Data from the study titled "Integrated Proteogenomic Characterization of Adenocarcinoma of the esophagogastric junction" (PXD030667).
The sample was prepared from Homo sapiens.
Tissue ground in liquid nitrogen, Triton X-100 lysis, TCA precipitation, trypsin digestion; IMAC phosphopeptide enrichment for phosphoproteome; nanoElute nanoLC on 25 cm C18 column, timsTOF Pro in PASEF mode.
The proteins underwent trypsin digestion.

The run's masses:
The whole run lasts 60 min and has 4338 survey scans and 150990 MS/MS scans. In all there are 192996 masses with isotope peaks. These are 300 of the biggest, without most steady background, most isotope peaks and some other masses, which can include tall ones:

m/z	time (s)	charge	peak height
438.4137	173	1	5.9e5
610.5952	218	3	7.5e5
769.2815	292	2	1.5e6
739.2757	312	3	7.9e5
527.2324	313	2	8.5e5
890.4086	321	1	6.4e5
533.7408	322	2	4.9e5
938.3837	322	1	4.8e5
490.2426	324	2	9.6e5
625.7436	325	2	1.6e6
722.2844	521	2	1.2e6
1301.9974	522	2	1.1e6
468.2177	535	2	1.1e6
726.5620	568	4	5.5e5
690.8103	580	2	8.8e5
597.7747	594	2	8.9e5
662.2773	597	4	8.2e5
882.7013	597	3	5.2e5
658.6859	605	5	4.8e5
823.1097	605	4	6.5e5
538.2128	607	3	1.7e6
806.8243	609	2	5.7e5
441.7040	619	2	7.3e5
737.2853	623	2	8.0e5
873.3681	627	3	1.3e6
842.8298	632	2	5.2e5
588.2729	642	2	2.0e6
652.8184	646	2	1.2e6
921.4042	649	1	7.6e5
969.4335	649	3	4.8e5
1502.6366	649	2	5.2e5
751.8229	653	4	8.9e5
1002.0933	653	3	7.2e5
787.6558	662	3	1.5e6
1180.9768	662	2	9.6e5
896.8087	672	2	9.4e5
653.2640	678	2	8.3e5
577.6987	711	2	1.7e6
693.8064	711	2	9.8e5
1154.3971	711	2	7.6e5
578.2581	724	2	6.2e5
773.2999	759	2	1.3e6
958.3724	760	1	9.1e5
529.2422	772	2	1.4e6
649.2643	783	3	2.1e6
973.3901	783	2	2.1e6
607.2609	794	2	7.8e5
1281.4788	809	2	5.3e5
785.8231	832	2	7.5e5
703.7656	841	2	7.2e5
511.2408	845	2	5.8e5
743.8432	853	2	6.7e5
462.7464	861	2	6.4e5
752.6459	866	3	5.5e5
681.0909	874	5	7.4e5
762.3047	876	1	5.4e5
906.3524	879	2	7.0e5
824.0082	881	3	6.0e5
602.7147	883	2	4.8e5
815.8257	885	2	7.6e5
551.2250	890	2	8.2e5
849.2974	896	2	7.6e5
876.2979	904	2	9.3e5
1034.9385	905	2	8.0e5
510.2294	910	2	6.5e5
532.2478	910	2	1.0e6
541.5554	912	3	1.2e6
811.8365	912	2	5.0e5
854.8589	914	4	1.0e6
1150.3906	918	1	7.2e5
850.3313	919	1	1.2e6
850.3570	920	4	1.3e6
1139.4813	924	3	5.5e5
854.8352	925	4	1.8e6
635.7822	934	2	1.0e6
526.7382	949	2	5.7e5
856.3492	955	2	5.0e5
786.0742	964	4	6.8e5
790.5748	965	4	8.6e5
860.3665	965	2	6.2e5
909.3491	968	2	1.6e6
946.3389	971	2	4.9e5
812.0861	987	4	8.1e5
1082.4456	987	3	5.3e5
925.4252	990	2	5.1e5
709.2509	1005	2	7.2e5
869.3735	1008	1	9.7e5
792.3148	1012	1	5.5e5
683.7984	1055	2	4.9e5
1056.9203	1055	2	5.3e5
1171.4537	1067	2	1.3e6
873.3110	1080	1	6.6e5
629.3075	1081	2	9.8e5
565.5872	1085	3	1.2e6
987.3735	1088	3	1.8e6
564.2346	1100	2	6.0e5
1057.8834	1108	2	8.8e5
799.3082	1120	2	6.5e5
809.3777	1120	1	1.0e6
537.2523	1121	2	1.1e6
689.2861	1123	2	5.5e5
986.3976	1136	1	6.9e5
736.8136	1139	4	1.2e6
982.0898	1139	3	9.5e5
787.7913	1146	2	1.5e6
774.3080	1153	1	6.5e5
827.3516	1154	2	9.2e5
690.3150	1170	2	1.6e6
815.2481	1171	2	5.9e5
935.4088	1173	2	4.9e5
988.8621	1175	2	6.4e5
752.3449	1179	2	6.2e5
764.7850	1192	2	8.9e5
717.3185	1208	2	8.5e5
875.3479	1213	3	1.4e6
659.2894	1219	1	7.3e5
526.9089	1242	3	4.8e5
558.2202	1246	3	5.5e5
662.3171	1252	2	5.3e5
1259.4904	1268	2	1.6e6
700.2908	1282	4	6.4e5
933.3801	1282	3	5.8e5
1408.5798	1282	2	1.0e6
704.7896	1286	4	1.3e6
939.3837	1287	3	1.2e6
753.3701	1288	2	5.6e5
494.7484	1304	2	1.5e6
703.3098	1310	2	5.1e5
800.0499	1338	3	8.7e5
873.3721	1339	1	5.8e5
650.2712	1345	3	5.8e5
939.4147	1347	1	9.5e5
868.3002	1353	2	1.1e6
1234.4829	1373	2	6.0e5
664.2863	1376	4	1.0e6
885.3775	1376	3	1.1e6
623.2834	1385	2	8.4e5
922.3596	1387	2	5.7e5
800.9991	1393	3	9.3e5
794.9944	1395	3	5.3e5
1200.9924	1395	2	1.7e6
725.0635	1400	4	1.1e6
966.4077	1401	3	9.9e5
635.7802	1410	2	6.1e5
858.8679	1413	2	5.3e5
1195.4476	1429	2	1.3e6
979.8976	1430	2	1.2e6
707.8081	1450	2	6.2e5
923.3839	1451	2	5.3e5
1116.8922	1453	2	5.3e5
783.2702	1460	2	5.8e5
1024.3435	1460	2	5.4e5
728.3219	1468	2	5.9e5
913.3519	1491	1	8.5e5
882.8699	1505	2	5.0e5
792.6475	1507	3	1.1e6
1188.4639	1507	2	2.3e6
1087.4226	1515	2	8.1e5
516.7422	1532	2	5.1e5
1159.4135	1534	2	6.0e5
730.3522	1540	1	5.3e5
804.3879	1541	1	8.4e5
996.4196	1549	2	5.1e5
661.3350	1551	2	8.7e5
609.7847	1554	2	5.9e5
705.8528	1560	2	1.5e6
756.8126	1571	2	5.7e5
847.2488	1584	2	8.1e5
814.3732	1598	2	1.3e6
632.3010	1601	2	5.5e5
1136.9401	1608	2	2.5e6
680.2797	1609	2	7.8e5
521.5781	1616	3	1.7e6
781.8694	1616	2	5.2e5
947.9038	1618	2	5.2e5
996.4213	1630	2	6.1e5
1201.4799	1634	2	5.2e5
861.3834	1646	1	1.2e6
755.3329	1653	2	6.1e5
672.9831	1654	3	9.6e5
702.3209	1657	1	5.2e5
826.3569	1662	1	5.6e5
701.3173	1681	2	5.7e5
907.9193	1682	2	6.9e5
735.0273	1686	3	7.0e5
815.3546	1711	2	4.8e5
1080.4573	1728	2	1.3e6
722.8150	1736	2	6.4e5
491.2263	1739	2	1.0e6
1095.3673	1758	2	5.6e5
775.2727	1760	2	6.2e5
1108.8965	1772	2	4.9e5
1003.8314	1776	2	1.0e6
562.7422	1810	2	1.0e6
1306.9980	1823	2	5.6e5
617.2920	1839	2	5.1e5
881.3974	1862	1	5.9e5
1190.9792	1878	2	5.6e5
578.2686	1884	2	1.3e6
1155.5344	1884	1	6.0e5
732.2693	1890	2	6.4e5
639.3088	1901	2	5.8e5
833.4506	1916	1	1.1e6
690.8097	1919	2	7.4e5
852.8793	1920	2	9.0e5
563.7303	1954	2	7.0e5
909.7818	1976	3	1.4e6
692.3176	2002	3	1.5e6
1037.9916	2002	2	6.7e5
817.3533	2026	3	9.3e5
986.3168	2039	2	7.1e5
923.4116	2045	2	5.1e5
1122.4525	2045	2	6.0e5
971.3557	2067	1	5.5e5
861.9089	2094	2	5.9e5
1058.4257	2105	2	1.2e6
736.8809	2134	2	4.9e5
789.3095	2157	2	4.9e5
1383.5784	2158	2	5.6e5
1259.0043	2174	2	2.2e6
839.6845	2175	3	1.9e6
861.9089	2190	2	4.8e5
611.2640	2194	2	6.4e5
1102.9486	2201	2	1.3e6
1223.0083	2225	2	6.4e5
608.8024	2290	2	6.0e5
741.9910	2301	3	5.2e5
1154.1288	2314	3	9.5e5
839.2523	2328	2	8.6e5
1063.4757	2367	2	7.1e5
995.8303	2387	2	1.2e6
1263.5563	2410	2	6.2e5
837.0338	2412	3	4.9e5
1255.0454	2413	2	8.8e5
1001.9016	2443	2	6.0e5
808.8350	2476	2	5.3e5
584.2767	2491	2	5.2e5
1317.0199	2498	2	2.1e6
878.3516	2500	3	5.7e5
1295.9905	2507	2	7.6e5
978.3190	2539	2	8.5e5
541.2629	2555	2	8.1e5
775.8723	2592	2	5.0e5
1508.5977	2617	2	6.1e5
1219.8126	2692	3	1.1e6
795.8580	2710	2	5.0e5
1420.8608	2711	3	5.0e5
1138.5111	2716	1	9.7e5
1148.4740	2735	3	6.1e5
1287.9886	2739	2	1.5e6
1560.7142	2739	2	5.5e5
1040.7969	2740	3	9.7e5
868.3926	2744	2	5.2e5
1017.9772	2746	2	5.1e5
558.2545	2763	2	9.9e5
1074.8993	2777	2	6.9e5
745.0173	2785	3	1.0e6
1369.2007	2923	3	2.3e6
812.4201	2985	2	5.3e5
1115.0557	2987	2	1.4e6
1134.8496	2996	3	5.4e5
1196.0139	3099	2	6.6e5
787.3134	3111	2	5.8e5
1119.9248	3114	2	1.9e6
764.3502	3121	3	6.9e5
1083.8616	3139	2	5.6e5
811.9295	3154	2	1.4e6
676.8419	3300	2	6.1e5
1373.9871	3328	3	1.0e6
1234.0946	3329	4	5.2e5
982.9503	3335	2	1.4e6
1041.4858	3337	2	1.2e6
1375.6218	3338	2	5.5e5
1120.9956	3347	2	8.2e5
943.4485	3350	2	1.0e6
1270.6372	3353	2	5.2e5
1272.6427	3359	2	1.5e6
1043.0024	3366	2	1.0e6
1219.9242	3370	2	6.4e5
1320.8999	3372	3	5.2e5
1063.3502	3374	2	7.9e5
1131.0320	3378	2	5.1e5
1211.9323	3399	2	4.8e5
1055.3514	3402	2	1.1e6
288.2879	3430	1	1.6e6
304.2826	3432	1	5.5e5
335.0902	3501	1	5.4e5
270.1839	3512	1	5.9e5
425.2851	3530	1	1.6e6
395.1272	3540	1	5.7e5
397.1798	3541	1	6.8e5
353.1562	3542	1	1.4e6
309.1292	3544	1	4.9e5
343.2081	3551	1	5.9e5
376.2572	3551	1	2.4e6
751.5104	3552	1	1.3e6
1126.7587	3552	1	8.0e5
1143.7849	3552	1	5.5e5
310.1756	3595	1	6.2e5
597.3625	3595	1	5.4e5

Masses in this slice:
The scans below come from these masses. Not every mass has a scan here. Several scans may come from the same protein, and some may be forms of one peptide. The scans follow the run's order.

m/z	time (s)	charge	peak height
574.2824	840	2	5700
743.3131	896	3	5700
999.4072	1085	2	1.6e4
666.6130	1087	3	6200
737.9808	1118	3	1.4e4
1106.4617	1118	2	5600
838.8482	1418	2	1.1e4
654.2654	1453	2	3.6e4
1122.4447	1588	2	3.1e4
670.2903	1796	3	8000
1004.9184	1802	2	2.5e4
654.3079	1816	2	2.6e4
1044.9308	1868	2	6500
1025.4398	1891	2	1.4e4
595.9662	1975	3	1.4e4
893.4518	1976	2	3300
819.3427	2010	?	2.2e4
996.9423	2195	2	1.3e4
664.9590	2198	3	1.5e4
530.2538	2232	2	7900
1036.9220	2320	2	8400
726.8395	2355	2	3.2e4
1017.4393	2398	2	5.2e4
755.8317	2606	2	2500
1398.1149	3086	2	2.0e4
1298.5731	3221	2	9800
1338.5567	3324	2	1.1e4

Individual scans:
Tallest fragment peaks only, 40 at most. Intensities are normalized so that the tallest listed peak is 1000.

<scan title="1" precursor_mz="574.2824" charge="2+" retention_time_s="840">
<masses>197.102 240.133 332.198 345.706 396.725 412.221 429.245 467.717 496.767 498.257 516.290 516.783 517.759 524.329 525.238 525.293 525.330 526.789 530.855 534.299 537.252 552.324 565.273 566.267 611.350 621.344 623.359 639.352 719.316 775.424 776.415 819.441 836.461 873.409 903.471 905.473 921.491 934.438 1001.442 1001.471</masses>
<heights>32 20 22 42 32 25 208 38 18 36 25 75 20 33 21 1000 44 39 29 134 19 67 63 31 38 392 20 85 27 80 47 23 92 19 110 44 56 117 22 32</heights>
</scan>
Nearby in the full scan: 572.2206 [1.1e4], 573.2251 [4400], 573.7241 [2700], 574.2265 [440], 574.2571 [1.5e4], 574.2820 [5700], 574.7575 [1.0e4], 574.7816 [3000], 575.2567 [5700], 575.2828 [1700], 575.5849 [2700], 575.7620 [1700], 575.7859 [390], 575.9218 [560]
Possible identities: {"GRPQLS(ph)PGQK": 0.99}
From: Neutrophil cytosol factor 2 (NCF2, P19878)
Peak annotations: b2-NH3 at 197.102, y3 at 332.198, y4-NH3 at 412.221, y4 at 429.245, y8^2 at 467.717, a5 at 524.329, parent-H3PO4^2 at 525.293, y9-NH3^2 at 537.252, b5 at 552.324, parent-H2O^2 at 565.273, y6-H3PO4 at 611.350, b6-H3PO4 at 621.344, b6 at 719.316, b8-H3PO4 at 775.424, y8-H3PO4 at 836.461, b8 at 873.409, b9-H3PO4 at 903.471, y8 at 934.438, b9 at 1001.471

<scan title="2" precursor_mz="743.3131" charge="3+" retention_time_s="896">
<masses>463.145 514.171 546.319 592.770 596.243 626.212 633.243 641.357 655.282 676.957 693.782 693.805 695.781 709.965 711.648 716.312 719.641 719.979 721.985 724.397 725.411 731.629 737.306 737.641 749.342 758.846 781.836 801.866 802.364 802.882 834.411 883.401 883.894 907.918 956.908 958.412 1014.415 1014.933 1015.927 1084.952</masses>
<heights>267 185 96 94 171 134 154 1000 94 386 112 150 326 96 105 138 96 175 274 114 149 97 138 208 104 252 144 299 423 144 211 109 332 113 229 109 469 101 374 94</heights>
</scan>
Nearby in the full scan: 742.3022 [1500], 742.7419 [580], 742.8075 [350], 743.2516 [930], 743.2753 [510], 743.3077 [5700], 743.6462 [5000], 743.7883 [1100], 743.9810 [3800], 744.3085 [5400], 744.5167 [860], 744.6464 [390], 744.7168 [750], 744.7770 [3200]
Possible identities: {"AEDM(ox)YSAQSHQAAT(ph)PPKDGK": 0.85}
From: G-protein coupled receptor family C group 5 member C (GPRC5C, Q9NQ84)
Peak annotations: b4 at 463.145, b5 at 626.212, y6 at 641.357, y7-H3PO4 at 724.397, parent-H2O^3 at 737.306, parent-NH3^3 at 737.641, y14-H2O^2 at 749.342, y15^2 at 801.866, y15^2 13C at 802.364, y16-H3PO4^2 at 834.411, y16^2 at 883.401, y17-H3PO4^2 at 907.918, y17^2 at 956.908, y18^2 at 1014.415

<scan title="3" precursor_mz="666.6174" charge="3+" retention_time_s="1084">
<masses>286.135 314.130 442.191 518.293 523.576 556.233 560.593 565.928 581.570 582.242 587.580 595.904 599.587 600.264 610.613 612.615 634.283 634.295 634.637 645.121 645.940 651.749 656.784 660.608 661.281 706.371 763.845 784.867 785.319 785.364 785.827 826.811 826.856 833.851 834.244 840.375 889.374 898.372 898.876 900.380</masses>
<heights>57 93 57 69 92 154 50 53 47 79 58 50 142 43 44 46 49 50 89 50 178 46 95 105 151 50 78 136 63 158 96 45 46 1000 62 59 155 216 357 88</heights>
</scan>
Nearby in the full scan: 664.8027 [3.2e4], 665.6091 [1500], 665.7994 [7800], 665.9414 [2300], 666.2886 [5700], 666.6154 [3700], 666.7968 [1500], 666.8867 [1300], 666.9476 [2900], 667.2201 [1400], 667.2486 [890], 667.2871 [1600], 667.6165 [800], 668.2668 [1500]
Possible identities: {"TTEPEQSHSNT(ph)STLTER": 0.55, "TTEPEQSHS(ph)NTSTLTER": 0.15, "TTEPEQSHSNTS(ph)TLTER": 0.10, "TTEPEQS(ph)HSNTSTLTER": 0.05}
The fragments leave the site open.
From: Ral GTPase-activating protein subunit alpha-1 (RALGAPA1, Q6GYQ0)
Peak annotations, assuming the first: b3-H2O at 314.130, int. PEQS at 442.191, y4 at 518.293, b10^2 at 556.233, y11^2 at 656.784, parent-H2O^3 at 660.608, y6 at 706.371, y14-H3PO4^2 at 784.867, y13^2 at 785.319, y14-H3PO4^2 13C at 785.364, y13^2 13C at 785.827, y14^2 at 833.851, y15-H2O^2 at 889.374, y15^2 at 898.372, y15^2 13C at 898.876

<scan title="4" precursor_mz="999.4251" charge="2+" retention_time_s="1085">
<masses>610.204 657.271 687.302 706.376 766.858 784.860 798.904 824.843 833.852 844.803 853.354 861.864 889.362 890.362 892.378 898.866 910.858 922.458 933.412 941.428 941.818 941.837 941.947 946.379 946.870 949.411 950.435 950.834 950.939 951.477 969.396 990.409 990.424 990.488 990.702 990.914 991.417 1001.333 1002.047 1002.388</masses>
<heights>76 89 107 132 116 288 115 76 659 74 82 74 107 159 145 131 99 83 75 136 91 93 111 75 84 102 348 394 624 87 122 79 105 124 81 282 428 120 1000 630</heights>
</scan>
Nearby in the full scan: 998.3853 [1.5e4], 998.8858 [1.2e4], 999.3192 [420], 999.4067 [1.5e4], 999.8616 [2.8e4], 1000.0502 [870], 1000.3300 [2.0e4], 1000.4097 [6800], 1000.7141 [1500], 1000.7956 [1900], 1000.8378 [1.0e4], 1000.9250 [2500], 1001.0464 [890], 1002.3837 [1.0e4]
Possible identities: {"TTEPEQSHS(ph)NTSTLTER": 0.40, "TTEPEQSHSNT(ph)STLTER": 0.10}
The fragments leave the site open.
From: Ral GTPase-activating protein subunit alpha-1 (RALGAPA1, Q6GYQ0), if the peptide is right
Peak annotations, assuming the first: y6 at 706.376, y14-H3PO4^2 at 784.860, y14-H2O^2 at 824.843, y14^2 at 833.852, y15-H2O^2 at 889.362, b8-H2O at 892.378, parent-H3PO4^2 at 950.435, parent-H3PO4^2 13C at 950.939, parent-H2O^2 at 990.424, y9-H3PO4 at 990.488, parent-NH3^2 at 990.914, parent-NH3^2 13C at 991.417

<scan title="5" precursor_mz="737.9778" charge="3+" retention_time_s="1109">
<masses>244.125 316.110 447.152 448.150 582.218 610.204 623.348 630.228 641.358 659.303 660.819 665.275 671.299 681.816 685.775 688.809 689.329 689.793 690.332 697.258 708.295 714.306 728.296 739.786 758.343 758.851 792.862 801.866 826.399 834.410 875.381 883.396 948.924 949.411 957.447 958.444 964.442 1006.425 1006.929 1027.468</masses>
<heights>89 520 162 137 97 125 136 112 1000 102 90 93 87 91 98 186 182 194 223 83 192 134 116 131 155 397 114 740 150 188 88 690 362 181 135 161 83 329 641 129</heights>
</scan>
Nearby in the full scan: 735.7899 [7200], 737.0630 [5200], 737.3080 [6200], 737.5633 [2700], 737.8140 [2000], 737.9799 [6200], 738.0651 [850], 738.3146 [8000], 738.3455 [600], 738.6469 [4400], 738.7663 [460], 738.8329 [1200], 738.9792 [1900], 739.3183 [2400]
Against scan 2, this peptide measures about 16.01 Da lighter. Recurring here: that scan's y6, y15^2 and y16^2. Shifted by that mass, divided by the ion's charge: that scan's b5 to 610.204, y17^2 to 948.924, y18^2 to 1006.425.
Possible identities: {"AEDMYSAQSHQAAT(ph)PPKDGK": 0.90}
From: G-protein coupled receptor family C group 5 member C (GPRC5C, Q9NQ84)
Peak annotations: b3 at 316.110, b4 at 447.152, a5 at 582.218, b5 at 610.204, y6-H2O at 623.348, y6 at 641.358, b6 at 697.258, y13-NH3^2 at 714.306, y14^2 at 758.343, y15-H2O^2 at 792.862, y15^2 at 801.866, y16-H3PO4^2 at 834.410, y8-H2O at 875.381, y16^2 at 883.396, y17^2 at 948.924, y18-H3PO4^2 at 957.447, y9 at 964.442, y18^2 at 1006.425, y18^2 13C at 1006.929

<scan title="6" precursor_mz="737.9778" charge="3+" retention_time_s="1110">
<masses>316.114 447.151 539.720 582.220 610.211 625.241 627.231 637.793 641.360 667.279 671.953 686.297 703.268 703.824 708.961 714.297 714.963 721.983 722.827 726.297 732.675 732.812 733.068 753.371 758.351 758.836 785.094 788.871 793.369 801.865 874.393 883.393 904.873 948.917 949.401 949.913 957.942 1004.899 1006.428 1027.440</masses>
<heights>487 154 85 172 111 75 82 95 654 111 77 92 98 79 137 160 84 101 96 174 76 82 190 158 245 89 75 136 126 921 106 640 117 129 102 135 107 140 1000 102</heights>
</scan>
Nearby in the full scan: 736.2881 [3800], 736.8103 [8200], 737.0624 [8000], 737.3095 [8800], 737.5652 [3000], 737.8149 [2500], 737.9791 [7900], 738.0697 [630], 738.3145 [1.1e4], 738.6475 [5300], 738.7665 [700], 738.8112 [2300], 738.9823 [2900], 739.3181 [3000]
Same precursor as scan 5 and at about the same time. Shared peaks include scan 5's b4, b5, y6, y14^2, y15^2, y16^2, y17^2 and y18^2.
Possible identities: {"AEDMYSAQSHQAAT(ph)PPKDGK": 0.85, "AEDMYSAQS(ph)HQAATPPKDGK": 0.05}
The fragments leave the site open.
From: G-protein coupled receptor family C group 5 member C (GPRC5C, Q9NQ84)
Peak annotations, assuming the first: b3 at 316.114, b4 at 447.151, a5 at 582.220, b5 at 610.211, y6 at 641.360, y19^3 at 714.297, y13^2 at 722.827, y14^2 at 758.351, y15^2 at 801.865, y16-H2O^2 at 874.393, y16^2 at 883.393, y17^2 at 948.917, b18^2 at 1004.899, y18^2 at 1006.428

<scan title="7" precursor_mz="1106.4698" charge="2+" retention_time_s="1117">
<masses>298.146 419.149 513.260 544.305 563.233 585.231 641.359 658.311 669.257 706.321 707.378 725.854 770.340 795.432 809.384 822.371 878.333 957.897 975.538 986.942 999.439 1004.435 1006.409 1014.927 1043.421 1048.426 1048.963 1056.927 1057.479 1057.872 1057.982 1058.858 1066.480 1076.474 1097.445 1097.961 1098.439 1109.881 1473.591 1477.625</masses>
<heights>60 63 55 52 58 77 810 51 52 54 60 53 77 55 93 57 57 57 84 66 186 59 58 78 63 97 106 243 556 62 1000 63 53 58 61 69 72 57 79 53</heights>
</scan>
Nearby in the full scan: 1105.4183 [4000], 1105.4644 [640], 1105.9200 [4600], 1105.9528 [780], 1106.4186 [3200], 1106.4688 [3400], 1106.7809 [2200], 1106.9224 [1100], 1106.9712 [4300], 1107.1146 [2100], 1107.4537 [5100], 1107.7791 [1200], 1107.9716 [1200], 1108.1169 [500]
Possible identities: {"AEDMYSAQSHQAAT(ph)PPKDGK": 0.60}
From: G-protein coupled receptor family C group 5 member C (GPRC5C, Q9NQ84), if the peptide is right
Peak annotations: y5 at 544.305, y6 at 641.359, y8-H3PO4 at 795.432, y7 at 822.371, b8-H2O at 878.333, parent-H3PO4^2 at 1057.479, parent-H3PO4^2 13C at 1057.982, parent-H2O^2 at 1097.445, parent-NH3^2 at 1097.961, b14-H3PO4 at 1473.591

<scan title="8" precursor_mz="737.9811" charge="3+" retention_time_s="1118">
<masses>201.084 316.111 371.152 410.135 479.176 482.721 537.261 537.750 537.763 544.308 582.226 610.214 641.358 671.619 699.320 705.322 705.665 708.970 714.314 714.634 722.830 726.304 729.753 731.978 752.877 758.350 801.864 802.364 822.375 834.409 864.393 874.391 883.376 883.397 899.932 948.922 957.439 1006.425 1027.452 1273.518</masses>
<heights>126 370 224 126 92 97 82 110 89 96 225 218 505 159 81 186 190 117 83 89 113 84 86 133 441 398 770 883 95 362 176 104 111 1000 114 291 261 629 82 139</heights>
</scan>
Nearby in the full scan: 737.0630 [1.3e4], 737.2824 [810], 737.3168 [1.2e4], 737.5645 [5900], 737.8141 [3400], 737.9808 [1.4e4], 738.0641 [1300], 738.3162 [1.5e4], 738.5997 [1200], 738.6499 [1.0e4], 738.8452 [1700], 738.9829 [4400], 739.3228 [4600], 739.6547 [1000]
Same precursor as scan 5 and at about the same time. Shared peaks include scan 5's b3, b5, y6, y14^2, y15^2, y16^2, y17^2 and y18^2.
Possible identities: {"AEDMYSAQSHQAAT(ph)PPKDGK": 0.98}
From: G-protein coupled receptor family C group 5 member C (GPRC5C, Q9NQ84)
Peak annotations: b2 at 201.084, b3 at 316.111, int. DMY at 410.135, y9^2 at 482.721, y10-H2O^2 at 537.750, y5 at 544.308, b5 at 610.214, y6 at 641.358, parent-H3PO4^3 at 705.322, y13-NH3^2 at 714.314, y13^2 at 722.830, parent-H2O^3 at 731.978, y15-H3PO4^2 at 752.877, y14^2 at 758.350, y15^2 at 801.864, y15^2 13C at 802.364, y7 at 822.375, y16-H3PO4^2 at 834.409, y16-H2O^2 at 874.391, y16^2 at 883.397, y17-H3PO4^2 at 899.932, y17^2 at 948.922, y18-H3PO4^2 at 957.439, y18^2 at 1006.425

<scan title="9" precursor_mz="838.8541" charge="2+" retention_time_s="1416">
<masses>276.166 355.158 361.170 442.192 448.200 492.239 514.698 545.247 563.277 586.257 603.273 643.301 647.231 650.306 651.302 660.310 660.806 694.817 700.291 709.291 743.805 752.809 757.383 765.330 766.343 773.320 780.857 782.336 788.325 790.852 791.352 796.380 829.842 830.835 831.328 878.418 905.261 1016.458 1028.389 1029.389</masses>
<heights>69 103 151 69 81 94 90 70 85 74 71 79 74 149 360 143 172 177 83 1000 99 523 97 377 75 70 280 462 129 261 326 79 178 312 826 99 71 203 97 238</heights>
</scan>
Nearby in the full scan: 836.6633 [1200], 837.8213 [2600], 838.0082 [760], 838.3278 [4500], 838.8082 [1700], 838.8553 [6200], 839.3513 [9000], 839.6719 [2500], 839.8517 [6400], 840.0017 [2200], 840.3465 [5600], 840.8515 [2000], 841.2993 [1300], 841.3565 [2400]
Possible identities: {"TASPSTS(ph)SIDSATDTR": 0.40, "TASPSTSS(ph)IDSATDTR": 0.40, "TASPST(ph)SSIDSATDTR": 0.10, "TASPS(ph)TSSIDSATDTR": 0.05}
The fragments leave the site open.
From: Arf-GAP with coiled-coil, ANK repeat and PH domain-containing protein 3 (ACAP3, Q96P50)
Peak annotations, assuming the first: y2 at 276.166, y4 at 492.239, b6 at 545.247, y5 at 563.277, y6 at 650.306, y13-H3PO4^2 at 660.310, y13-H3PO4^2 13C at 660.806, y13-H2O^2 at 700.291, y13^2 at 709.291, y14-H2O^2 at 743.805, y14^2 at 752.809, y7 at 765.330, y15^2 at 788.325, parent-H2O^2 at 829.842, y8 at 878.418, b11-H3PO4 at 1016.458

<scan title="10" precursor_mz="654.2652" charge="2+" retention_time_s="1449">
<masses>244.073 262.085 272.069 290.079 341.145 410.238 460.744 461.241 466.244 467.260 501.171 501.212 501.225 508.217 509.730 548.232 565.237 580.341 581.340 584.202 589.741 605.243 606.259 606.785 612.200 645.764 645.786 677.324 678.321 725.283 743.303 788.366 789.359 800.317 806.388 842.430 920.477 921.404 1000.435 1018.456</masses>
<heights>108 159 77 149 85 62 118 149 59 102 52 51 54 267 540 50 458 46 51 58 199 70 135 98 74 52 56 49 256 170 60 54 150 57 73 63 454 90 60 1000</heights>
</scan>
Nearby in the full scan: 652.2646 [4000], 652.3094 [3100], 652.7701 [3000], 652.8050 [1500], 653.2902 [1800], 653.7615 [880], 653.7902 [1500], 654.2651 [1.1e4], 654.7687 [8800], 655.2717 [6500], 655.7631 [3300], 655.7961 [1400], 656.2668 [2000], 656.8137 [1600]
Possible identities: {"EC(cam)PDQLGPS(ph)PK": 0.99}
From: Nuclear receptor coactivator 2 (NCOA2, Q15596)
Peak annotations: a2 at 262.085, b2-H2O at 272.069, b2 at 290.079, int. PDQ at 341.145, y4-H3PO4 at 410.238, y9-H3PO4^2 at 460.744, y5-H3PO4 at 467.260, int. C(cam)PDQ at 501.171, y9-NH3^2 at 501.225, y4 at 508.217, y9^2 at 509.730, y5 at 565.237, y6-H3PO4 at 580.341, y10^2 at 589.741, b5-H2O at 612.200, parent-NH3^2 at 645.764, y6 at 678.321, b6-H2O at 725.283, b6 at 743.303, y7-H2O at 788.366, y7-NH3 at 789.359, b7 at 800.317, y7 at 806.388, y9-H3PO4 at 920.477, y8 at 921.404, y9-H2O at 1000.435, y9 at 1018.456

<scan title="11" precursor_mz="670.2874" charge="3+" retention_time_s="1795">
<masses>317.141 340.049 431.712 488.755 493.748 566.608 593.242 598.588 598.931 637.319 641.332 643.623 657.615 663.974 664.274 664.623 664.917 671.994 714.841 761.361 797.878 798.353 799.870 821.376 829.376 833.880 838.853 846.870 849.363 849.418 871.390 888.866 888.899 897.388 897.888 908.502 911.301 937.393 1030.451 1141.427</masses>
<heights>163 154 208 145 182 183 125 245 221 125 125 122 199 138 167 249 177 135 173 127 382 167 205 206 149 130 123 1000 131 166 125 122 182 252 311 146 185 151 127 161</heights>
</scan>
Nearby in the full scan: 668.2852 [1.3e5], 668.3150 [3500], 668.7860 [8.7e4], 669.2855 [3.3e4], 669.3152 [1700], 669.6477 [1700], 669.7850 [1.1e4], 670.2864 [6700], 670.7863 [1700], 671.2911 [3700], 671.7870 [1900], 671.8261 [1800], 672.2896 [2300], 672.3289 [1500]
Possible identities: {"SQTPS(ph)PSTLNIDHM(ox)EQK": 0.85}
From: Ral GTPase-activating protein subunit alpha-1 (RALGAPA1, Q6GYQ0)
Peak annotations: b3 at 317.141, parent-NH3^3 at 664.623, y12^2 at 714.841, y14-H3PO4^2 at 797.878, y13^2 at 798.353, y14^2 at 846.870, y15-NH3^2 at 888.866, y15^2 at 897.388, y15^2 13C at 897.888, y8 at 1030.451

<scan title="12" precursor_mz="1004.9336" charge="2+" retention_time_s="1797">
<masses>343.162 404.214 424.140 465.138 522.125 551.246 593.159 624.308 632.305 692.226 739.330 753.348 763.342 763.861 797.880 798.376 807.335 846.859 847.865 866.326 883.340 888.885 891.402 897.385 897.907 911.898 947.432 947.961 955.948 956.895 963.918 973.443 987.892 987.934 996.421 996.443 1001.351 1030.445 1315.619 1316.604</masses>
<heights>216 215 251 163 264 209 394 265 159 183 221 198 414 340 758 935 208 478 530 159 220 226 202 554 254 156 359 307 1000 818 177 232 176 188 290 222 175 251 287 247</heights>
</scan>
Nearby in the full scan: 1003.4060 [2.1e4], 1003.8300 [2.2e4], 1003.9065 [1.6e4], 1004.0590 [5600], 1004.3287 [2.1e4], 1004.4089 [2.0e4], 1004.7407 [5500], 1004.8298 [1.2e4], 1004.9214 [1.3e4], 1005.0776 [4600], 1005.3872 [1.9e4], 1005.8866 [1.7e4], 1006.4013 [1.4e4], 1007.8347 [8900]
Possible identities: {"SQTPSPS(ph)TLNIDHM(ox)EQK": 0.45, "SQTPSPST(ph)LNIDHM(ox)EQK": 0.25, "SQTPS(ph)PSTLNIDHM(ox)EQK": 0.20}
The fragments leave the site open.
From: Ral GTPase-activating protein subunit alpha-1 (RALGAPA1, Q6GYQ0)
Peak annotations, assuming the first: y3 at 404.214, y4 at 551.246, y5-CH4SO at 624.308, y6-CH4SO at 739.330, y14-H3PO4^2 at 797.880, y14-H3PO4^2 13C at 798.376, y14^2 at 846.859, b8 at 866.326, y15-NH3^2 at 888.885, y15^2 at 897.385, parent-H3PO4^2 at 955.948, parent-NH3^2 at 996.421, y8 at 1030.445

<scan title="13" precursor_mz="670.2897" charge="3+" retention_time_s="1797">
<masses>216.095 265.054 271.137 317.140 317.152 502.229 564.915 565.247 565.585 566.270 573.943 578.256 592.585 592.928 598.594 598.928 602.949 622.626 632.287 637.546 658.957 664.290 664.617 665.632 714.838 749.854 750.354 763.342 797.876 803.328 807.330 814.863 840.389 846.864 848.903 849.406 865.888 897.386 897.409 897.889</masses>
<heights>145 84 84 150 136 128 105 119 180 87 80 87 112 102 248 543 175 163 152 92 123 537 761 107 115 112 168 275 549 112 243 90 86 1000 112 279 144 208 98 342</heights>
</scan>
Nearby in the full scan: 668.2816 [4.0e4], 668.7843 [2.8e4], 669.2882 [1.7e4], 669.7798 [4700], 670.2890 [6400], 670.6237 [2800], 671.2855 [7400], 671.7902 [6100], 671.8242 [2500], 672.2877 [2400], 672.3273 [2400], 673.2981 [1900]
The same precursor as scan 11 and at about the same time. Shared peaks include that scan's b3, y12^2, y14^2 and y15^2.
Possible identities: {"SQTPS(ph)PSTLNIDHM(ox)EQK": 0.85}
From: Ral GTPase-activating protein subunit alpha-1 (RALGAPA1, Q6GYQ0)
Peak annotations: b2 at 216.095, int. PS(ph) at 265.054, b3 at 317.140, y15^3 at 598.594, parent-H2O^3 at 664.290, parent-NH3^3 at 664.617, y12^2 at 714.838, y14-H3PO4^2 at 797.876, y6 at 803.328, y14-CH4SO^2 at 814.863, y14^2 at 846.864, y15^2 at 897.386, y15^2 13C at 897.889

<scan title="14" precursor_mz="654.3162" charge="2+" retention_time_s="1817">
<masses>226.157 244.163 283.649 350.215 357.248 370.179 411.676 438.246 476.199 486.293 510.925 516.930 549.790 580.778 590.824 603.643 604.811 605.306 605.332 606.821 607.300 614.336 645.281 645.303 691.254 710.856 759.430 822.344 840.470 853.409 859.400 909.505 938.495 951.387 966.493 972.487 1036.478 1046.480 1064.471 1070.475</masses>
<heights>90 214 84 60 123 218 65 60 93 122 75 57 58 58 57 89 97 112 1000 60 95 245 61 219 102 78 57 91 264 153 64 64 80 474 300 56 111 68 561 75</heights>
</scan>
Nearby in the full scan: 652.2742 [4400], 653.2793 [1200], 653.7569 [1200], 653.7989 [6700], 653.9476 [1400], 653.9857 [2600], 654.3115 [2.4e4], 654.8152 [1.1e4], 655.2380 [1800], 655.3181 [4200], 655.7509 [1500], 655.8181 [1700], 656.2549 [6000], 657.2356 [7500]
Possible identities: {"RGSS(ph)PGSLEIPK": 0.80, "RGS(ph)SPGSLEIPK": 0.10}
The fragments leave the site open.
From: Ral GTPase-activating protein subunit alpha-1 (RALGAPA1, Q6GYQ0)
Peak annotations, assuming the first: y2 at 244.163, y3 at 357.248, b4-H3PO4 at 370.179, b8^2 at 411.676, b9^2 at 476.199, y4 at 486.293, parent-H3PO4^2 at 605.332, parent-H2O^2 at 645.303, b7-H2O at 691.254, b8 at 822.344, y8 at 840.470, b9-H3PO4 at 853.409, y9-H3PO4 at 909.505, b9 at 951.387, b10-H3PO4 at 966.493, a10 at 1036.478, b10 at 1064.471

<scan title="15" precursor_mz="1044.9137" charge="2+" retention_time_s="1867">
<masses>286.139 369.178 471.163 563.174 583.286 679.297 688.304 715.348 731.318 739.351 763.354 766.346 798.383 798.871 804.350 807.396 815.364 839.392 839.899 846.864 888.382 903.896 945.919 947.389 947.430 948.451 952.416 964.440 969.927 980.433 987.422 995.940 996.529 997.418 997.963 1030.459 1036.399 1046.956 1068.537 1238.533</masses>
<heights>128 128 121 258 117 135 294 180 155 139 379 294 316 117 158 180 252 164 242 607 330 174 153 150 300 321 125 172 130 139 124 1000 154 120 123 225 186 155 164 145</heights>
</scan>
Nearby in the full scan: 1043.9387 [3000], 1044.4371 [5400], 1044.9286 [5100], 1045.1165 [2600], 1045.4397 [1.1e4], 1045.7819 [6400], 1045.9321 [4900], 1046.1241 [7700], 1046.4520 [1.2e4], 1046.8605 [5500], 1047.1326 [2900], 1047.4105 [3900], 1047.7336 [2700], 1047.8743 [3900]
Possible identities: {"SQT(ph)PSPS(ph)TLNIDHM(ox)EQK": 0.35, "SQT(ph)PS(ph)PSTLNIDHM(ox)EQK": 0.25, "SQT(ph)PSPST(ph)LNIDHM(ox)EQK": 0.15, "S(ph)QTPSPS(ph)TLNIDHM(ox)EQK": 0.05}
The fragments leave the site open.
From: Ral GTPase-activating protein subunit alpha-1 (RALGAPA1, Q6GYQ0), if the peptide is right
Peak annotations, assuming the first: y5 at 688.304, y14^2 at 846.864, y15-H3PO4^2 at 888.382, y16-H3PO4^2 at 952.416, parent-H3PO4^2 at 995.940, y8 at 1030.459, parent-NH3^2 at 1036.399

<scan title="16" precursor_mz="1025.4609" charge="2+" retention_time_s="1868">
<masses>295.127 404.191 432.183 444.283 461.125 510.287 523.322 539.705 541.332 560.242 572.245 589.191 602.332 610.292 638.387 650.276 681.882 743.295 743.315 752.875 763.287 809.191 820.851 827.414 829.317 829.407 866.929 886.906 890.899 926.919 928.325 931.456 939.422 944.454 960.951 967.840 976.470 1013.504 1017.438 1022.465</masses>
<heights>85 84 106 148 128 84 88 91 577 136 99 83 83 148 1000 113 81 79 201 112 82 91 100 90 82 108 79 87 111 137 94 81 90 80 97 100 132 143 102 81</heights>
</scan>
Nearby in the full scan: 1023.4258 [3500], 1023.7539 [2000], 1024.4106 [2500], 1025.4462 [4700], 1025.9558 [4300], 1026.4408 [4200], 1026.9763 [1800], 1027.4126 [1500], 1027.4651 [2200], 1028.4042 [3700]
Possible identities: {"M(ox)GNLQNS(ph)PVNM(ox)NPPPLSK": 0.90}
From: Nuclear receptor coactivator 2 (NCOA2, Q15596)
Peak annotations: a4 at 404.191, b4 at 432.183, y4 at 444.283, y5-H2O at 523.322, y5 at 541.332, b5 at 560.242, int. PVNM(ox)N at 572.245, b6-CH4SO at 610.292, y6 at 638.387, b7-H3PO4 at 743.315, b9-H3PO4 at 939.422, parent-H3PO4^2 at 976.470, y9 at 1013.504

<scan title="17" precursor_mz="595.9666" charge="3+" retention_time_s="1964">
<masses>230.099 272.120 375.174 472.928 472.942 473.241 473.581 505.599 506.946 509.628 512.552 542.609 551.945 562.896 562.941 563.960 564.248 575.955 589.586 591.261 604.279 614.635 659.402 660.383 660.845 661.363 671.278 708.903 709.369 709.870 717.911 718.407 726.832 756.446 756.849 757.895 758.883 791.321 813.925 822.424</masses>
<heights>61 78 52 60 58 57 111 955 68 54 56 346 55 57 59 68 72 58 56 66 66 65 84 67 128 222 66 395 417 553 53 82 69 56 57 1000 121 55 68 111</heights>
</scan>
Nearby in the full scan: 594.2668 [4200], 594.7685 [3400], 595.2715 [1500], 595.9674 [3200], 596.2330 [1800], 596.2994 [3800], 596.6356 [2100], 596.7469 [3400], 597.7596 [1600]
Possible identities: {"AAEPPPRPKT(ph)PEIFR": 0.90}
From: Neutrophil cytosol factor 2 (NCF2, P19878)
Peak annotations: b3 at 272.120, y12^3 at 505.599, y11-H3PO4^2 at 660.383, y10^2 at 660.845, y5 at 661.363, y12-H3PO4^2 at 708.903, y11^2 at 709.369, y11^2 13C at 709.870, y12^2 at 757.895, y13^2 at 822.424

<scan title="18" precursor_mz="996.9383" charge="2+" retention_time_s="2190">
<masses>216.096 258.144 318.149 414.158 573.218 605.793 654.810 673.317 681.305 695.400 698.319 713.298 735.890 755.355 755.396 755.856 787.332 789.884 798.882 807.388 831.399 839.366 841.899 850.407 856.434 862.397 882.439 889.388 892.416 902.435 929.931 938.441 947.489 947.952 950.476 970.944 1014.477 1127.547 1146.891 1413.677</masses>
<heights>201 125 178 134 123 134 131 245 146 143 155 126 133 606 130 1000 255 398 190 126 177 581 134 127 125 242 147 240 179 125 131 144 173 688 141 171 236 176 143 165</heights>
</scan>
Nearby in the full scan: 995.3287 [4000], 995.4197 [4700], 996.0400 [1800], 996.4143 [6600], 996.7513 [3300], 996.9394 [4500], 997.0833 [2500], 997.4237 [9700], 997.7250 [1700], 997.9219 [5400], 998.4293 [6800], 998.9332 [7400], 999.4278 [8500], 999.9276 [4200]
Possible identities: {"SQT(ph)PSPSTLNIDHMEQK": 0.40, "SQTPS(ph)PSTLNIDHMEQK": 0.25, "SQTPSPST(ph)LNIDHMEQK": 0.15, "SQTPSPS(ph)TLNIDHMEQK": 0.10}
The fragments leave the site open.
From: Ral GTPase-activating protein subunit alpha-1 (RALGAPA1, Q6GYQ0)
Peak annotations, assuming the first: b2 at 216.096, y2-NH3 at 258.144, y10-H2O^2 at 605.793, y12-NH3^2 at 698.319, y6 at 787.332, y14-H2O^2 at 789.884, y14^2 at 798.882, y15^2 at 889.388, parent-H3PO4^2 at 947.952, y8 at 1014.477, y9 at 1127.547

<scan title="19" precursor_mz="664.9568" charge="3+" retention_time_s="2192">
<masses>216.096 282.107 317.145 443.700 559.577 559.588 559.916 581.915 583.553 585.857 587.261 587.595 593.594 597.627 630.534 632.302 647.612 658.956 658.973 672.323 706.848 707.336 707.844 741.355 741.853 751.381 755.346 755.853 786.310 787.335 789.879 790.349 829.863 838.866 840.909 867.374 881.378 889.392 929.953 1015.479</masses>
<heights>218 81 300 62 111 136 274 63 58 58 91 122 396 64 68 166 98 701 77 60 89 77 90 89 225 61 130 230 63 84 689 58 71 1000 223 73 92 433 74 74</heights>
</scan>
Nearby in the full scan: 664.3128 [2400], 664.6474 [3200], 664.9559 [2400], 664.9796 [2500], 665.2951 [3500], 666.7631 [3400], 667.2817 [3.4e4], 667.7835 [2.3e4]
Against scan 11, this peptide measures about 15.99 Da lighter. The peaks in common include scan 11's b3. Shifted by that mass, divided by the ion's charge: scan 11's y12^2 to 706.848, y13^2 to 790.349, y14^2 to 838.866, y15^2 to 889.392.
Possible identities: {"SQTPS(ph)PSTLNIDHMEQK": 0.80, "SQTPSPS(ph)TLNIDHMEQK": 0.05}
The fragments leave the site open.
From: Ral GTPase-activating protein subunit alpha-1 (RALGAPA1, Q6GYQ0)
Peak annotations, assuming the first: b2 at 216.096, b3 at 317.145, parent-H3PO4^3 at 632.302, parent-H2O^3 at 658.956, y5 at 672.323, y12^2 at 706.848, y13-H3PO4^2 at 741.355, y6 at 787.335, y14-H3PO4^2 at 789.879, y13^2 at 790.349, y14-H2O^2 at 829.863, y14^2 at 838.866, y15^2 at 889.392

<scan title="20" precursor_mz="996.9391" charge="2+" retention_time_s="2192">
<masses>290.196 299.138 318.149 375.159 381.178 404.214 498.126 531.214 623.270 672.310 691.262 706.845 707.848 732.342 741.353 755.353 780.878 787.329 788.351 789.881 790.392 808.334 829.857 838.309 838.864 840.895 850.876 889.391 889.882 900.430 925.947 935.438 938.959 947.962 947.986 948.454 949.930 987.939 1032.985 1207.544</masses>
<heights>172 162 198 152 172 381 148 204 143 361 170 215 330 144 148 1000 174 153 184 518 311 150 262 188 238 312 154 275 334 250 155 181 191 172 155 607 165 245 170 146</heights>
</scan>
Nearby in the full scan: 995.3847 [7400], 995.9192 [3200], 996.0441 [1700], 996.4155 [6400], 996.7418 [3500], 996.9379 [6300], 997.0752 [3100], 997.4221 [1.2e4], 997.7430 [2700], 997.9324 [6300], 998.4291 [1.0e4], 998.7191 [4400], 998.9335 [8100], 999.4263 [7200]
Relative to scan 11, the neutral mass is about 15.98 Da lighter. Moved by the same mass, divided by the ion's charge: that scan's y12^2 to 706.845, y14^2 to 838.864, y15^2 to 889.391.
Possible identities: {"SQTPS(ph)PSTLNIDHMEQK": 0.90, "SQTPSPS(ph)TLNIDHMEQK": 0.05}
The fragments leave the site open.
From: Ral GTPase-activating protein subunit alpha-1 (RALGAPA1, Q6GYQ0)
Peak annotations, assuming the first: b3-H2O at 299.138, y3 at 404.214, y5 at 672.310, y12^2 at 706.845, y13-H3PO4^2 at 741.353, y6 at 787.329, y14-H3PO4^2 at 789.881, y14-H2O^2 at 829.857, y14^2 at 838.864, y15^2 at 889.391, y7 at 900.430, parent-H3PO4^2 at 947.962, parent-H2O^2 at 987.939

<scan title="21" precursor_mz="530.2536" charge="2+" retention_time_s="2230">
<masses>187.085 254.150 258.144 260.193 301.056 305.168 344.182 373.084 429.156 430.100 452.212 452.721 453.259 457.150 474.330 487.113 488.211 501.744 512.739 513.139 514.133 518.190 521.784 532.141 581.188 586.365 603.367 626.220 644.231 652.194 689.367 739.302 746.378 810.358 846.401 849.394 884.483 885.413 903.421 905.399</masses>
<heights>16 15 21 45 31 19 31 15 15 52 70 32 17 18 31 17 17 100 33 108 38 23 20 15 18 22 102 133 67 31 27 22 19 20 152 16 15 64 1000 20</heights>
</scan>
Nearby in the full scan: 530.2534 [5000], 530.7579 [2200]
Possible identities: {"GVGY(ph)ETILK": 0.99}
From: G-protein coupled receptor family C group 5 member C (GPRC5C, Q9NQ84)
Peak annotations: y2 at 260.193, int. GY(ph) at 301.056, int. ETI at 344.182, int. GY(ph)E at 430.100, y7^2 at 452.212, b4 at 457.150, y4 at 474.330, y8^2 at 501.744, y5 at 603.367, y6 at 846.401, y7-H2O at 885.413, y7 at 903.421

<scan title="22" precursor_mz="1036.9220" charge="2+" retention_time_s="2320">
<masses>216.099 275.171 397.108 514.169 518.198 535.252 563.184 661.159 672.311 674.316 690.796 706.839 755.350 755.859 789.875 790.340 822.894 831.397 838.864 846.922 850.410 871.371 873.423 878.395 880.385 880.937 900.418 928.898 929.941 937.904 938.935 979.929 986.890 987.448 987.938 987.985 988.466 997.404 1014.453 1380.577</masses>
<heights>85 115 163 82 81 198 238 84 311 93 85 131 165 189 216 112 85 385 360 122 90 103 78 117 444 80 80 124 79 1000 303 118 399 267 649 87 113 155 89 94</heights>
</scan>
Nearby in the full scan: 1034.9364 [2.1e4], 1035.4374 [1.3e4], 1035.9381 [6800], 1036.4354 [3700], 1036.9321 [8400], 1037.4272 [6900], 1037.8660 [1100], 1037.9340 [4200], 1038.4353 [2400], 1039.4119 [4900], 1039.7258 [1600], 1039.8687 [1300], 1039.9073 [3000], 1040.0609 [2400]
Compared with scan 20, the neutral mass is about 79.97 Da heavier. Shared peaks include that scan's y5, y7, y12^2 and y14^2.
Possible identities: {"SQT(ph)PS(ph)PSTLNIDHMEQK": 0.90, "S(ph)QTPS(ph)PSTLNIDHMEQK": 0.05}
The fragments leave the site open.
From: Ral GTPase-activating protein subunit alpha-1 (RALGAPA1, Q6GYQ0)
Peak annotations, assuming the first: b2 at 216.099, y2 at 275.171, b3 at 397.108, y4 at 535.252, b5-H3PO4 at 563.184, b5 at 661.159, y5 at 672.311, y12^2 at 706.839, y14-H3PO4^2 at 789.875, y13^2 at 790.340, y14^2 at 838.864, y15-H3PO4^2 at 880.385, y7 at 900.418, parent-H3PO4^2 at 987.938, y8 at 1014.453

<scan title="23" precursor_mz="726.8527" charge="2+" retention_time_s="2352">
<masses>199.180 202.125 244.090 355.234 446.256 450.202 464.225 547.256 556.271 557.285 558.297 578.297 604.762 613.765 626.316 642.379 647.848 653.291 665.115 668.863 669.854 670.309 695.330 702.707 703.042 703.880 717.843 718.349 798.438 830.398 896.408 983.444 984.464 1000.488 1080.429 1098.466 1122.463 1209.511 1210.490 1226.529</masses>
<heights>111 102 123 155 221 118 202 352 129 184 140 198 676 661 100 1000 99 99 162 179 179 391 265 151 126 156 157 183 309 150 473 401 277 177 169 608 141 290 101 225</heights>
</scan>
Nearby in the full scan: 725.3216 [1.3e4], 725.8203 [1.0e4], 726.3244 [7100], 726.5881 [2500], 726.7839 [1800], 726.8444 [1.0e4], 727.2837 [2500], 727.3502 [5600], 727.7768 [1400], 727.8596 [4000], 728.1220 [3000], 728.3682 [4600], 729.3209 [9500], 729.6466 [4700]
Possible identities: {"LLQDSSS(ph)PVDLAK": 0.85, "LLQDSS(ph)SPVDLAK": 0.10}
The fragments leave the site open.
From: Nuclear receptor coactivator 2 (NCOA2, Q15596)
Peak annotations, assuming the first: a2 at 199.180, int. QD at 244.090, b3 at 355.234, y4 at 446.256, b5 at 557.285, y11-H2O^2 at 604.762, y11^2 at 613.765, b6-H2O at 626.316, y6 at 642.379, y12^2 at 670.309, parent-H2O^2 at 717.843, parent-NH3^2 at 718.349, y8-H3PO4 at 798.438, y8 at 896.408, y9 at 983.444, y10-H3PO4 at 1000.488, y10 at 1098.466, b10 at 1122.463, y11-NH3 at 1209.511, y11 at 1226.529

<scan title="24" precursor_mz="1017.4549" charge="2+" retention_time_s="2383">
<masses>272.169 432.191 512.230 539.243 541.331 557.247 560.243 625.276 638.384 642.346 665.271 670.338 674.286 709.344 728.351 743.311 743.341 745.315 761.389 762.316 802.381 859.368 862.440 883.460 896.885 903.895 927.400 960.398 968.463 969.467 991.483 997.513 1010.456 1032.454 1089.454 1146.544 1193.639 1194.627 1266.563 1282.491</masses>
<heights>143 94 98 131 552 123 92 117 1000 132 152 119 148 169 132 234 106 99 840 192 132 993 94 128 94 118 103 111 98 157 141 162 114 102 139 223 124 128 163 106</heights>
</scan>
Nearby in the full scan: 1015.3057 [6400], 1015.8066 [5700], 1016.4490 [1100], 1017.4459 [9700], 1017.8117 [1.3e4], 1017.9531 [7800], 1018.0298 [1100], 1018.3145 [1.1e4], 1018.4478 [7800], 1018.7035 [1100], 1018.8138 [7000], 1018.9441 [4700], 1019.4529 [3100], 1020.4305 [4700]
Compared with scan 16, the neutral mass is about 16.01 Da lighter. Recurring here: that scan's b4, b5, y5 and y6. Moved by the same mass: scan 16's y9 to 997.513.
Possible identities: {"M(ox)GNLQNS(ph)PVNMNPPPLSK": 0.99}
From: Nuclear receptor coactivator 2 (NCOA2, Q15596)
Peak annotations: b4 at 432.191, y5 at 541.331, b5 at 560.243, y6 at 638.384, b6 at 674.286, b7-H3PO4 at 743.311, y8 at 883.460, parent-H3PO4^2 at 968.463, y9 at 997.513, y11 at 1193.639, b11 at 1282.491

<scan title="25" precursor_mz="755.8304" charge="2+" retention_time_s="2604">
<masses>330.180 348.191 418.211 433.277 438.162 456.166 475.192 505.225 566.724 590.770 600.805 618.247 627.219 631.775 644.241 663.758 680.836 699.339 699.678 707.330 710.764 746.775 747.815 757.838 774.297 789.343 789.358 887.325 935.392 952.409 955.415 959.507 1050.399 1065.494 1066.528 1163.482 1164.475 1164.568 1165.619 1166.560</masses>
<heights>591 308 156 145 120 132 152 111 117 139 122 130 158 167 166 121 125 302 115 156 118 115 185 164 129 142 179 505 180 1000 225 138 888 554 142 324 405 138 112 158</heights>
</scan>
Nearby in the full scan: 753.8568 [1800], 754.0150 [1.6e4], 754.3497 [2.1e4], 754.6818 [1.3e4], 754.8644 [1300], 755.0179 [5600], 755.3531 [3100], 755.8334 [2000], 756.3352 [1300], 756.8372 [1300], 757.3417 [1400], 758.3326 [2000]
Possible identities: {"FTVIYNEQMAS(ph)K": 0.99}
From: Thiol S-methyltransferase TMT1A (TMT1A, Q9H8H3)
Peak annotations: b3-H2O at 330.180, b3 at 348.191, y4-H3PO4 at 418.211, y5-NH3 at 627.219, y10^2 at 631.775, y5 at 644.241, y7-H3PO4 at 789.358, y7 at 887.325, y8-H3PO4 at 952.409, y8 at 1050.399, y9-H3PO4 at 1065.494, y9 at 1163.482, y9 13C at 1164.475, y10-H3PO4 at 1164.568

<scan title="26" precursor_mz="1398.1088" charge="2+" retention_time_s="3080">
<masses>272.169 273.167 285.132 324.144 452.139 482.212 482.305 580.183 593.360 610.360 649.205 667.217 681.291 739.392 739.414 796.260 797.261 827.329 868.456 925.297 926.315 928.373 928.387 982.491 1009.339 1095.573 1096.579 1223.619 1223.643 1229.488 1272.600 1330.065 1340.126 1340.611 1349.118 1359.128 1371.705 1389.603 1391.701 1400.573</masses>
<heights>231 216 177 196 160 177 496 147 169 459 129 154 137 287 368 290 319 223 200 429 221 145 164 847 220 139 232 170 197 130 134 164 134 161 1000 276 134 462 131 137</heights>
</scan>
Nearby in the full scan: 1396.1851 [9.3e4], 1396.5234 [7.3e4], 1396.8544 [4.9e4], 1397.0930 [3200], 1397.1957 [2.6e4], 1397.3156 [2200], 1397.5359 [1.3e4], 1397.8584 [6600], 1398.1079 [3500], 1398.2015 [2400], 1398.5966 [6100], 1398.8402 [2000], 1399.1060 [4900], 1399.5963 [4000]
Possible identities: {"HFS(ph)QSEETGNEVFGALNEEQPLPR": 0.80, "HFSQS(ph)EETGNEVFGALNEEQPLPR": 0.20}
The fragments leave the site open.
From: Ral GTPase-activating protein subunit alpha-1 (RALGAPA1, Q6GYQ0)
Peak annotations, assuming the first: y2 at 272.169, b2 at 285.132, b3 at 452.139, b4-H3PO4 at 482.212, y4 at 482.305, b4 at 580.183, y5 at 610.360, b5-H2O at 649.205, b5 at 667.217, y6 at 739.414, b6 at 796.260, b7-H3PO4 at 827.329, y7 at 868.456, b7 at 925.297, b8-H3PO4 at 928.373, y8 at 982.491, b8-NH3 at 1009.339, y9 at 1095.573, y11 at 1223.643, parent-H3PO4^2 at 1349.118, parent-NH3^2 at 1389.603

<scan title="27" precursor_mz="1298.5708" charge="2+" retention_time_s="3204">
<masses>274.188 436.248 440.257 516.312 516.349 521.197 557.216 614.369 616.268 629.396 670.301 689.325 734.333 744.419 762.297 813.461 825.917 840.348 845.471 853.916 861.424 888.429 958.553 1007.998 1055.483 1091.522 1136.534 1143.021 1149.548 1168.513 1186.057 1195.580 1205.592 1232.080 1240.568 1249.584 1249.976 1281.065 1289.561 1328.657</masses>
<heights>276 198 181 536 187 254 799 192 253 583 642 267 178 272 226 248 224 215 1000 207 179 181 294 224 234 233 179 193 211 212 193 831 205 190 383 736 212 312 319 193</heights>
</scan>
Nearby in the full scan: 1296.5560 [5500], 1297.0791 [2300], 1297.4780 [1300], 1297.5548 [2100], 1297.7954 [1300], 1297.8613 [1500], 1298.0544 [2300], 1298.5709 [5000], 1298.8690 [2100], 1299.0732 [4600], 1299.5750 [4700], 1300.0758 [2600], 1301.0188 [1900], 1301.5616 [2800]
Possible identities: {"EPSSSSLC(cam)S(ph)IDEEHLTDIEIVR": 0.80, "EPSSSS(ph)LC(cam)SIDEEHLTDIEIVR": 0.10}
The fragments leave the site open.
From: Ral GTPase-activating protein subunit alpha-1 (RALGAPA1, Q6GYQ0)
Peak annotations, assuming the first: y2 at 274.188, y4 at 516.312, b6-H2O at 557.216, y5 at 629.396, b7-H2O at 670.301, y6 at 744.419, y14-H3PO4^2 at 825.917, y7 at 845.471, y8 at 958.553, y20-H3PO4^2 at 1136.534, parent-H3PO4^2 at 1249.584, parent-H2O^2 at 1289.561

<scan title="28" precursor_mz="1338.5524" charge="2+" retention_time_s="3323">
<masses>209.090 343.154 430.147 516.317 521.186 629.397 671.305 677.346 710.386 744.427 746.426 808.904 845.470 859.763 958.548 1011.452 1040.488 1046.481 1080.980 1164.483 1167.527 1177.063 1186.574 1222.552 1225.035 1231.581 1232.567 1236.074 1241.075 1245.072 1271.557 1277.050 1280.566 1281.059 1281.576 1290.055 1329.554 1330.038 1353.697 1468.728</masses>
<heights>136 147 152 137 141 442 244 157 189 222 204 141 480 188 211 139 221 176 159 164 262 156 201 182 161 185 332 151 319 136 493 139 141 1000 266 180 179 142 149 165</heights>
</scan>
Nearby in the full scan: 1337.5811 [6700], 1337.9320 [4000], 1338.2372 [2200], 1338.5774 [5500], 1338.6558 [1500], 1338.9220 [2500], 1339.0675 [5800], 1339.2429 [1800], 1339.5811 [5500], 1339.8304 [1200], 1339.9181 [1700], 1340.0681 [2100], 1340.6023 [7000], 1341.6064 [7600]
Possible identities: {"EPSSSS(ph)LC(cam)S(ph)IDEEHLTDIEIVR": 0.15, "EPS(ph)SSSLC(cam)S(ph)IDEEHLTDIEIVR": 0.15, "EPSS(ph)SSLC(cam)S(ph)IDEEHLTDIEIVR": 0.10, "EPSSS(ph)SLC(cam)S(ph)IDEEHLTDIEIVR": 0.10}
The fragments leave the site open.
From: Ral GTPase-activating protein subunit alpha-1 (RALGAPA1, Q6GYQ0), if the peptide is right
Peak annotations, assuming the first: b2-H2O at 209.090, y4 at 516.317, y5 at 629.397, y11^2 at 677.346, y6 at 744.427, y7 at 845.470, y8 at 958.548, y16^2 at 1011.452, y21-H3PO4^2 at 1225.035, parent-H2O^2 at 1329.554, parent-NH3^2 at 1330.038, y11 at 1353.697, y12 at 1468.728

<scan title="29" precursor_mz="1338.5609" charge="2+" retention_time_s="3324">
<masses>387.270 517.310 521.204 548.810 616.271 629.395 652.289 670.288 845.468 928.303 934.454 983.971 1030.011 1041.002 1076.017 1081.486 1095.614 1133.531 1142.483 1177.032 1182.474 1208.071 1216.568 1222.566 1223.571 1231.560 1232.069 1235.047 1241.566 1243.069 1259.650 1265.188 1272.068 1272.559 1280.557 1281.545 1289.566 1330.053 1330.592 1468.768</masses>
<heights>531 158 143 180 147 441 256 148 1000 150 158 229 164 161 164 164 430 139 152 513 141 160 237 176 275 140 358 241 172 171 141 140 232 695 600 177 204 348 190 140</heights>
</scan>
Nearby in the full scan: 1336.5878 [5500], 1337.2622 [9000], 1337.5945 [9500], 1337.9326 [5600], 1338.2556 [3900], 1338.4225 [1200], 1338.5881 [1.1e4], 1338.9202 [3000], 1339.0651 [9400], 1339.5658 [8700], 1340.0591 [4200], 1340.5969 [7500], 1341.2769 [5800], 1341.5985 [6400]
Possible identities: {"EPSSSS(ph)LC(cam)S(ph)IDEEHLTDIEIVR": 0.10, "EPS(ph)SSSLC(cam)S(ph)IDEEHLTDIEIVR": 0.10, "EPSS(ph)SSLC(cam)S(ph)IDEEHLTDIEIVR": 0.10, "EPSSS(ph)SLC(cam)S(ph)IDEEHLTDIEIVR": 0.10}
The fragments leave the site open.
From: Ral GTPase-activating protein subunit alpha-1 (RALGAPA1, Q6GYQ0), if the peptide is right
Peak annotations, assuming the first: y3 at 387.270, y5 at 629.395, y7 at 845.468, b8 at 928.303, y9 at 1095.614, parent-H3PO4^2 at 1289.566, parent-NH3^2 at 1330.053

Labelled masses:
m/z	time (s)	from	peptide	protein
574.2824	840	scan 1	GRPQLS(ph)PGQK	NCF2
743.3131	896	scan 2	AEDM(ox)YSAQSHQAAT(ph)PPKDGK	GPRC5C
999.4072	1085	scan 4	TTEPEQSHS(ph)NTSTLTER (only a guess)	RALGAPA1, if the peptide is right
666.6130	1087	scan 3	TTEPEQSHSNT(ph)STLTER (site uncertain)	RALGAPA1
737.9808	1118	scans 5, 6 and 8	AEDMYSAQSHQAAT(ph)PPKDGK	GPRC5C
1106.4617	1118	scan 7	AEDMYSAQSHQAAT(ph)PPKDGK (uncertain)	GPRC5C, if the peptide is right
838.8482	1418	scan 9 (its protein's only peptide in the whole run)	TASPSTS(ph)SIDSATDTR (site uncertain)	ACAP3 (rests on one peptide)
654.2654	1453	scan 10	EC(cam)PDQLGPS(ph)PK	NCOA2
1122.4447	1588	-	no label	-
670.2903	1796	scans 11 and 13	SQTPS(ph)PSTLNIDHM(ox)EQK	RALGAPA1
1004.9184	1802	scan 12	SQTPSPS(ph)TLNIDHM(ox)EQK (site uncertain)	RALGAPA1
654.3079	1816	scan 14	RGSS(ph)PGSLEIPK (site uncertain)	RALGAPA1
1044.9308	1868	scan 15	SQT(ph)PSPS(ph)TLNIDHM(ox)EQK (only a guess)	RALGAPA1, if the peptide is right
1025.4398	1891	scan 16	M(ox)GNLQNS(ph)PVNM(ox)NPPPLSK	NCOA2
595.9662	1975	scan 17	AAEPPPRPKT(ph)PEIFR	NCF2
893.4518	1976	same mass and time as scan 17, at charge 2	AAEPPPRPKT(ph)PEIFR	NCF2
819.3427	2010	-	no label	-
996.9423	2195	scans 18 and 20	SQTPS(ph)PSTLNIDHMEQK (site uncertain)	RALGAPA1
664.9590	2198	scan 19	SQTPS(ph)PSTLNIDHMEQK (site uncertain)	RALGAPA1
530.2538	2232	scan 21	GVGY(ph)ETILK	GPRC5C
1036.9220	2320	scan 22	SQT(ph)PS(ph)PSTLNIDHMEQK (site uncertain)	RALGAPA1
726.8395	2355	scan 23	LLQDSSS(ph)PVDLAK (site uncertain)	NCOA2
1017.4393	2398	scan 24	M(ox)GNLQNS(ph)PVNMNPPPLSK	NCOA2
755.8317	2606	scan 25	FTVIYNEQMAS(ph)K	TMT1A
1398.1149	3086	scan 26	HFS(ph)QSEETGNEVFGALNEEQPLPR (site uncertain)	RALGAPA1
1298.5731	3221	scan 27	EPSSSSLC(cam)S(ph)IDEEHLTDIEIVR (site uncertain)	RALGAPA1
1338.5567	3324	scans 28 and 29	EPSSSS(ph)LC(cam)S(ph)IDEEHLTDIEIVR (only a guess)	RALGAPA1, if the peptide is right

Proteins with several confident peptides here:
- Scans 1 and 17: 2 peptides of Neutrophil cytosol factor 2 (NCF2, P19878). These scans cover residues 224-238 and 327-336 of its 526 residues.
- Scans 2, 5, 6, 8 and 21: 2 peptides of G-protein coupled receptor family C group 5 member C (GPRC5C, Q9NQ84). These scans cover residues 321-329 and 410-429 of its 441 residues. Scan 7 may belong here too.
- Scans 3, 11, 12, 13, 14, 18, 19, 20, 22, 26 and 27: 5 peptides of Ral GTPase-activating protein subunit alpha-1 (RALGAPA1, Q6GYQ0). These scans cover residues 360-398, 771-794, 858-869 and 1000-1016 of its 2036 residues. Scans 4, 15, 28 and 29 may belong here too.
- Scans 10, 16, 23 and 24: 3 peptides of Nuclear receptor coactivator 2 (NCOA2, Q15596). These scans cover residues 21-31, 559-576 and 693-705 of its 1464 residues.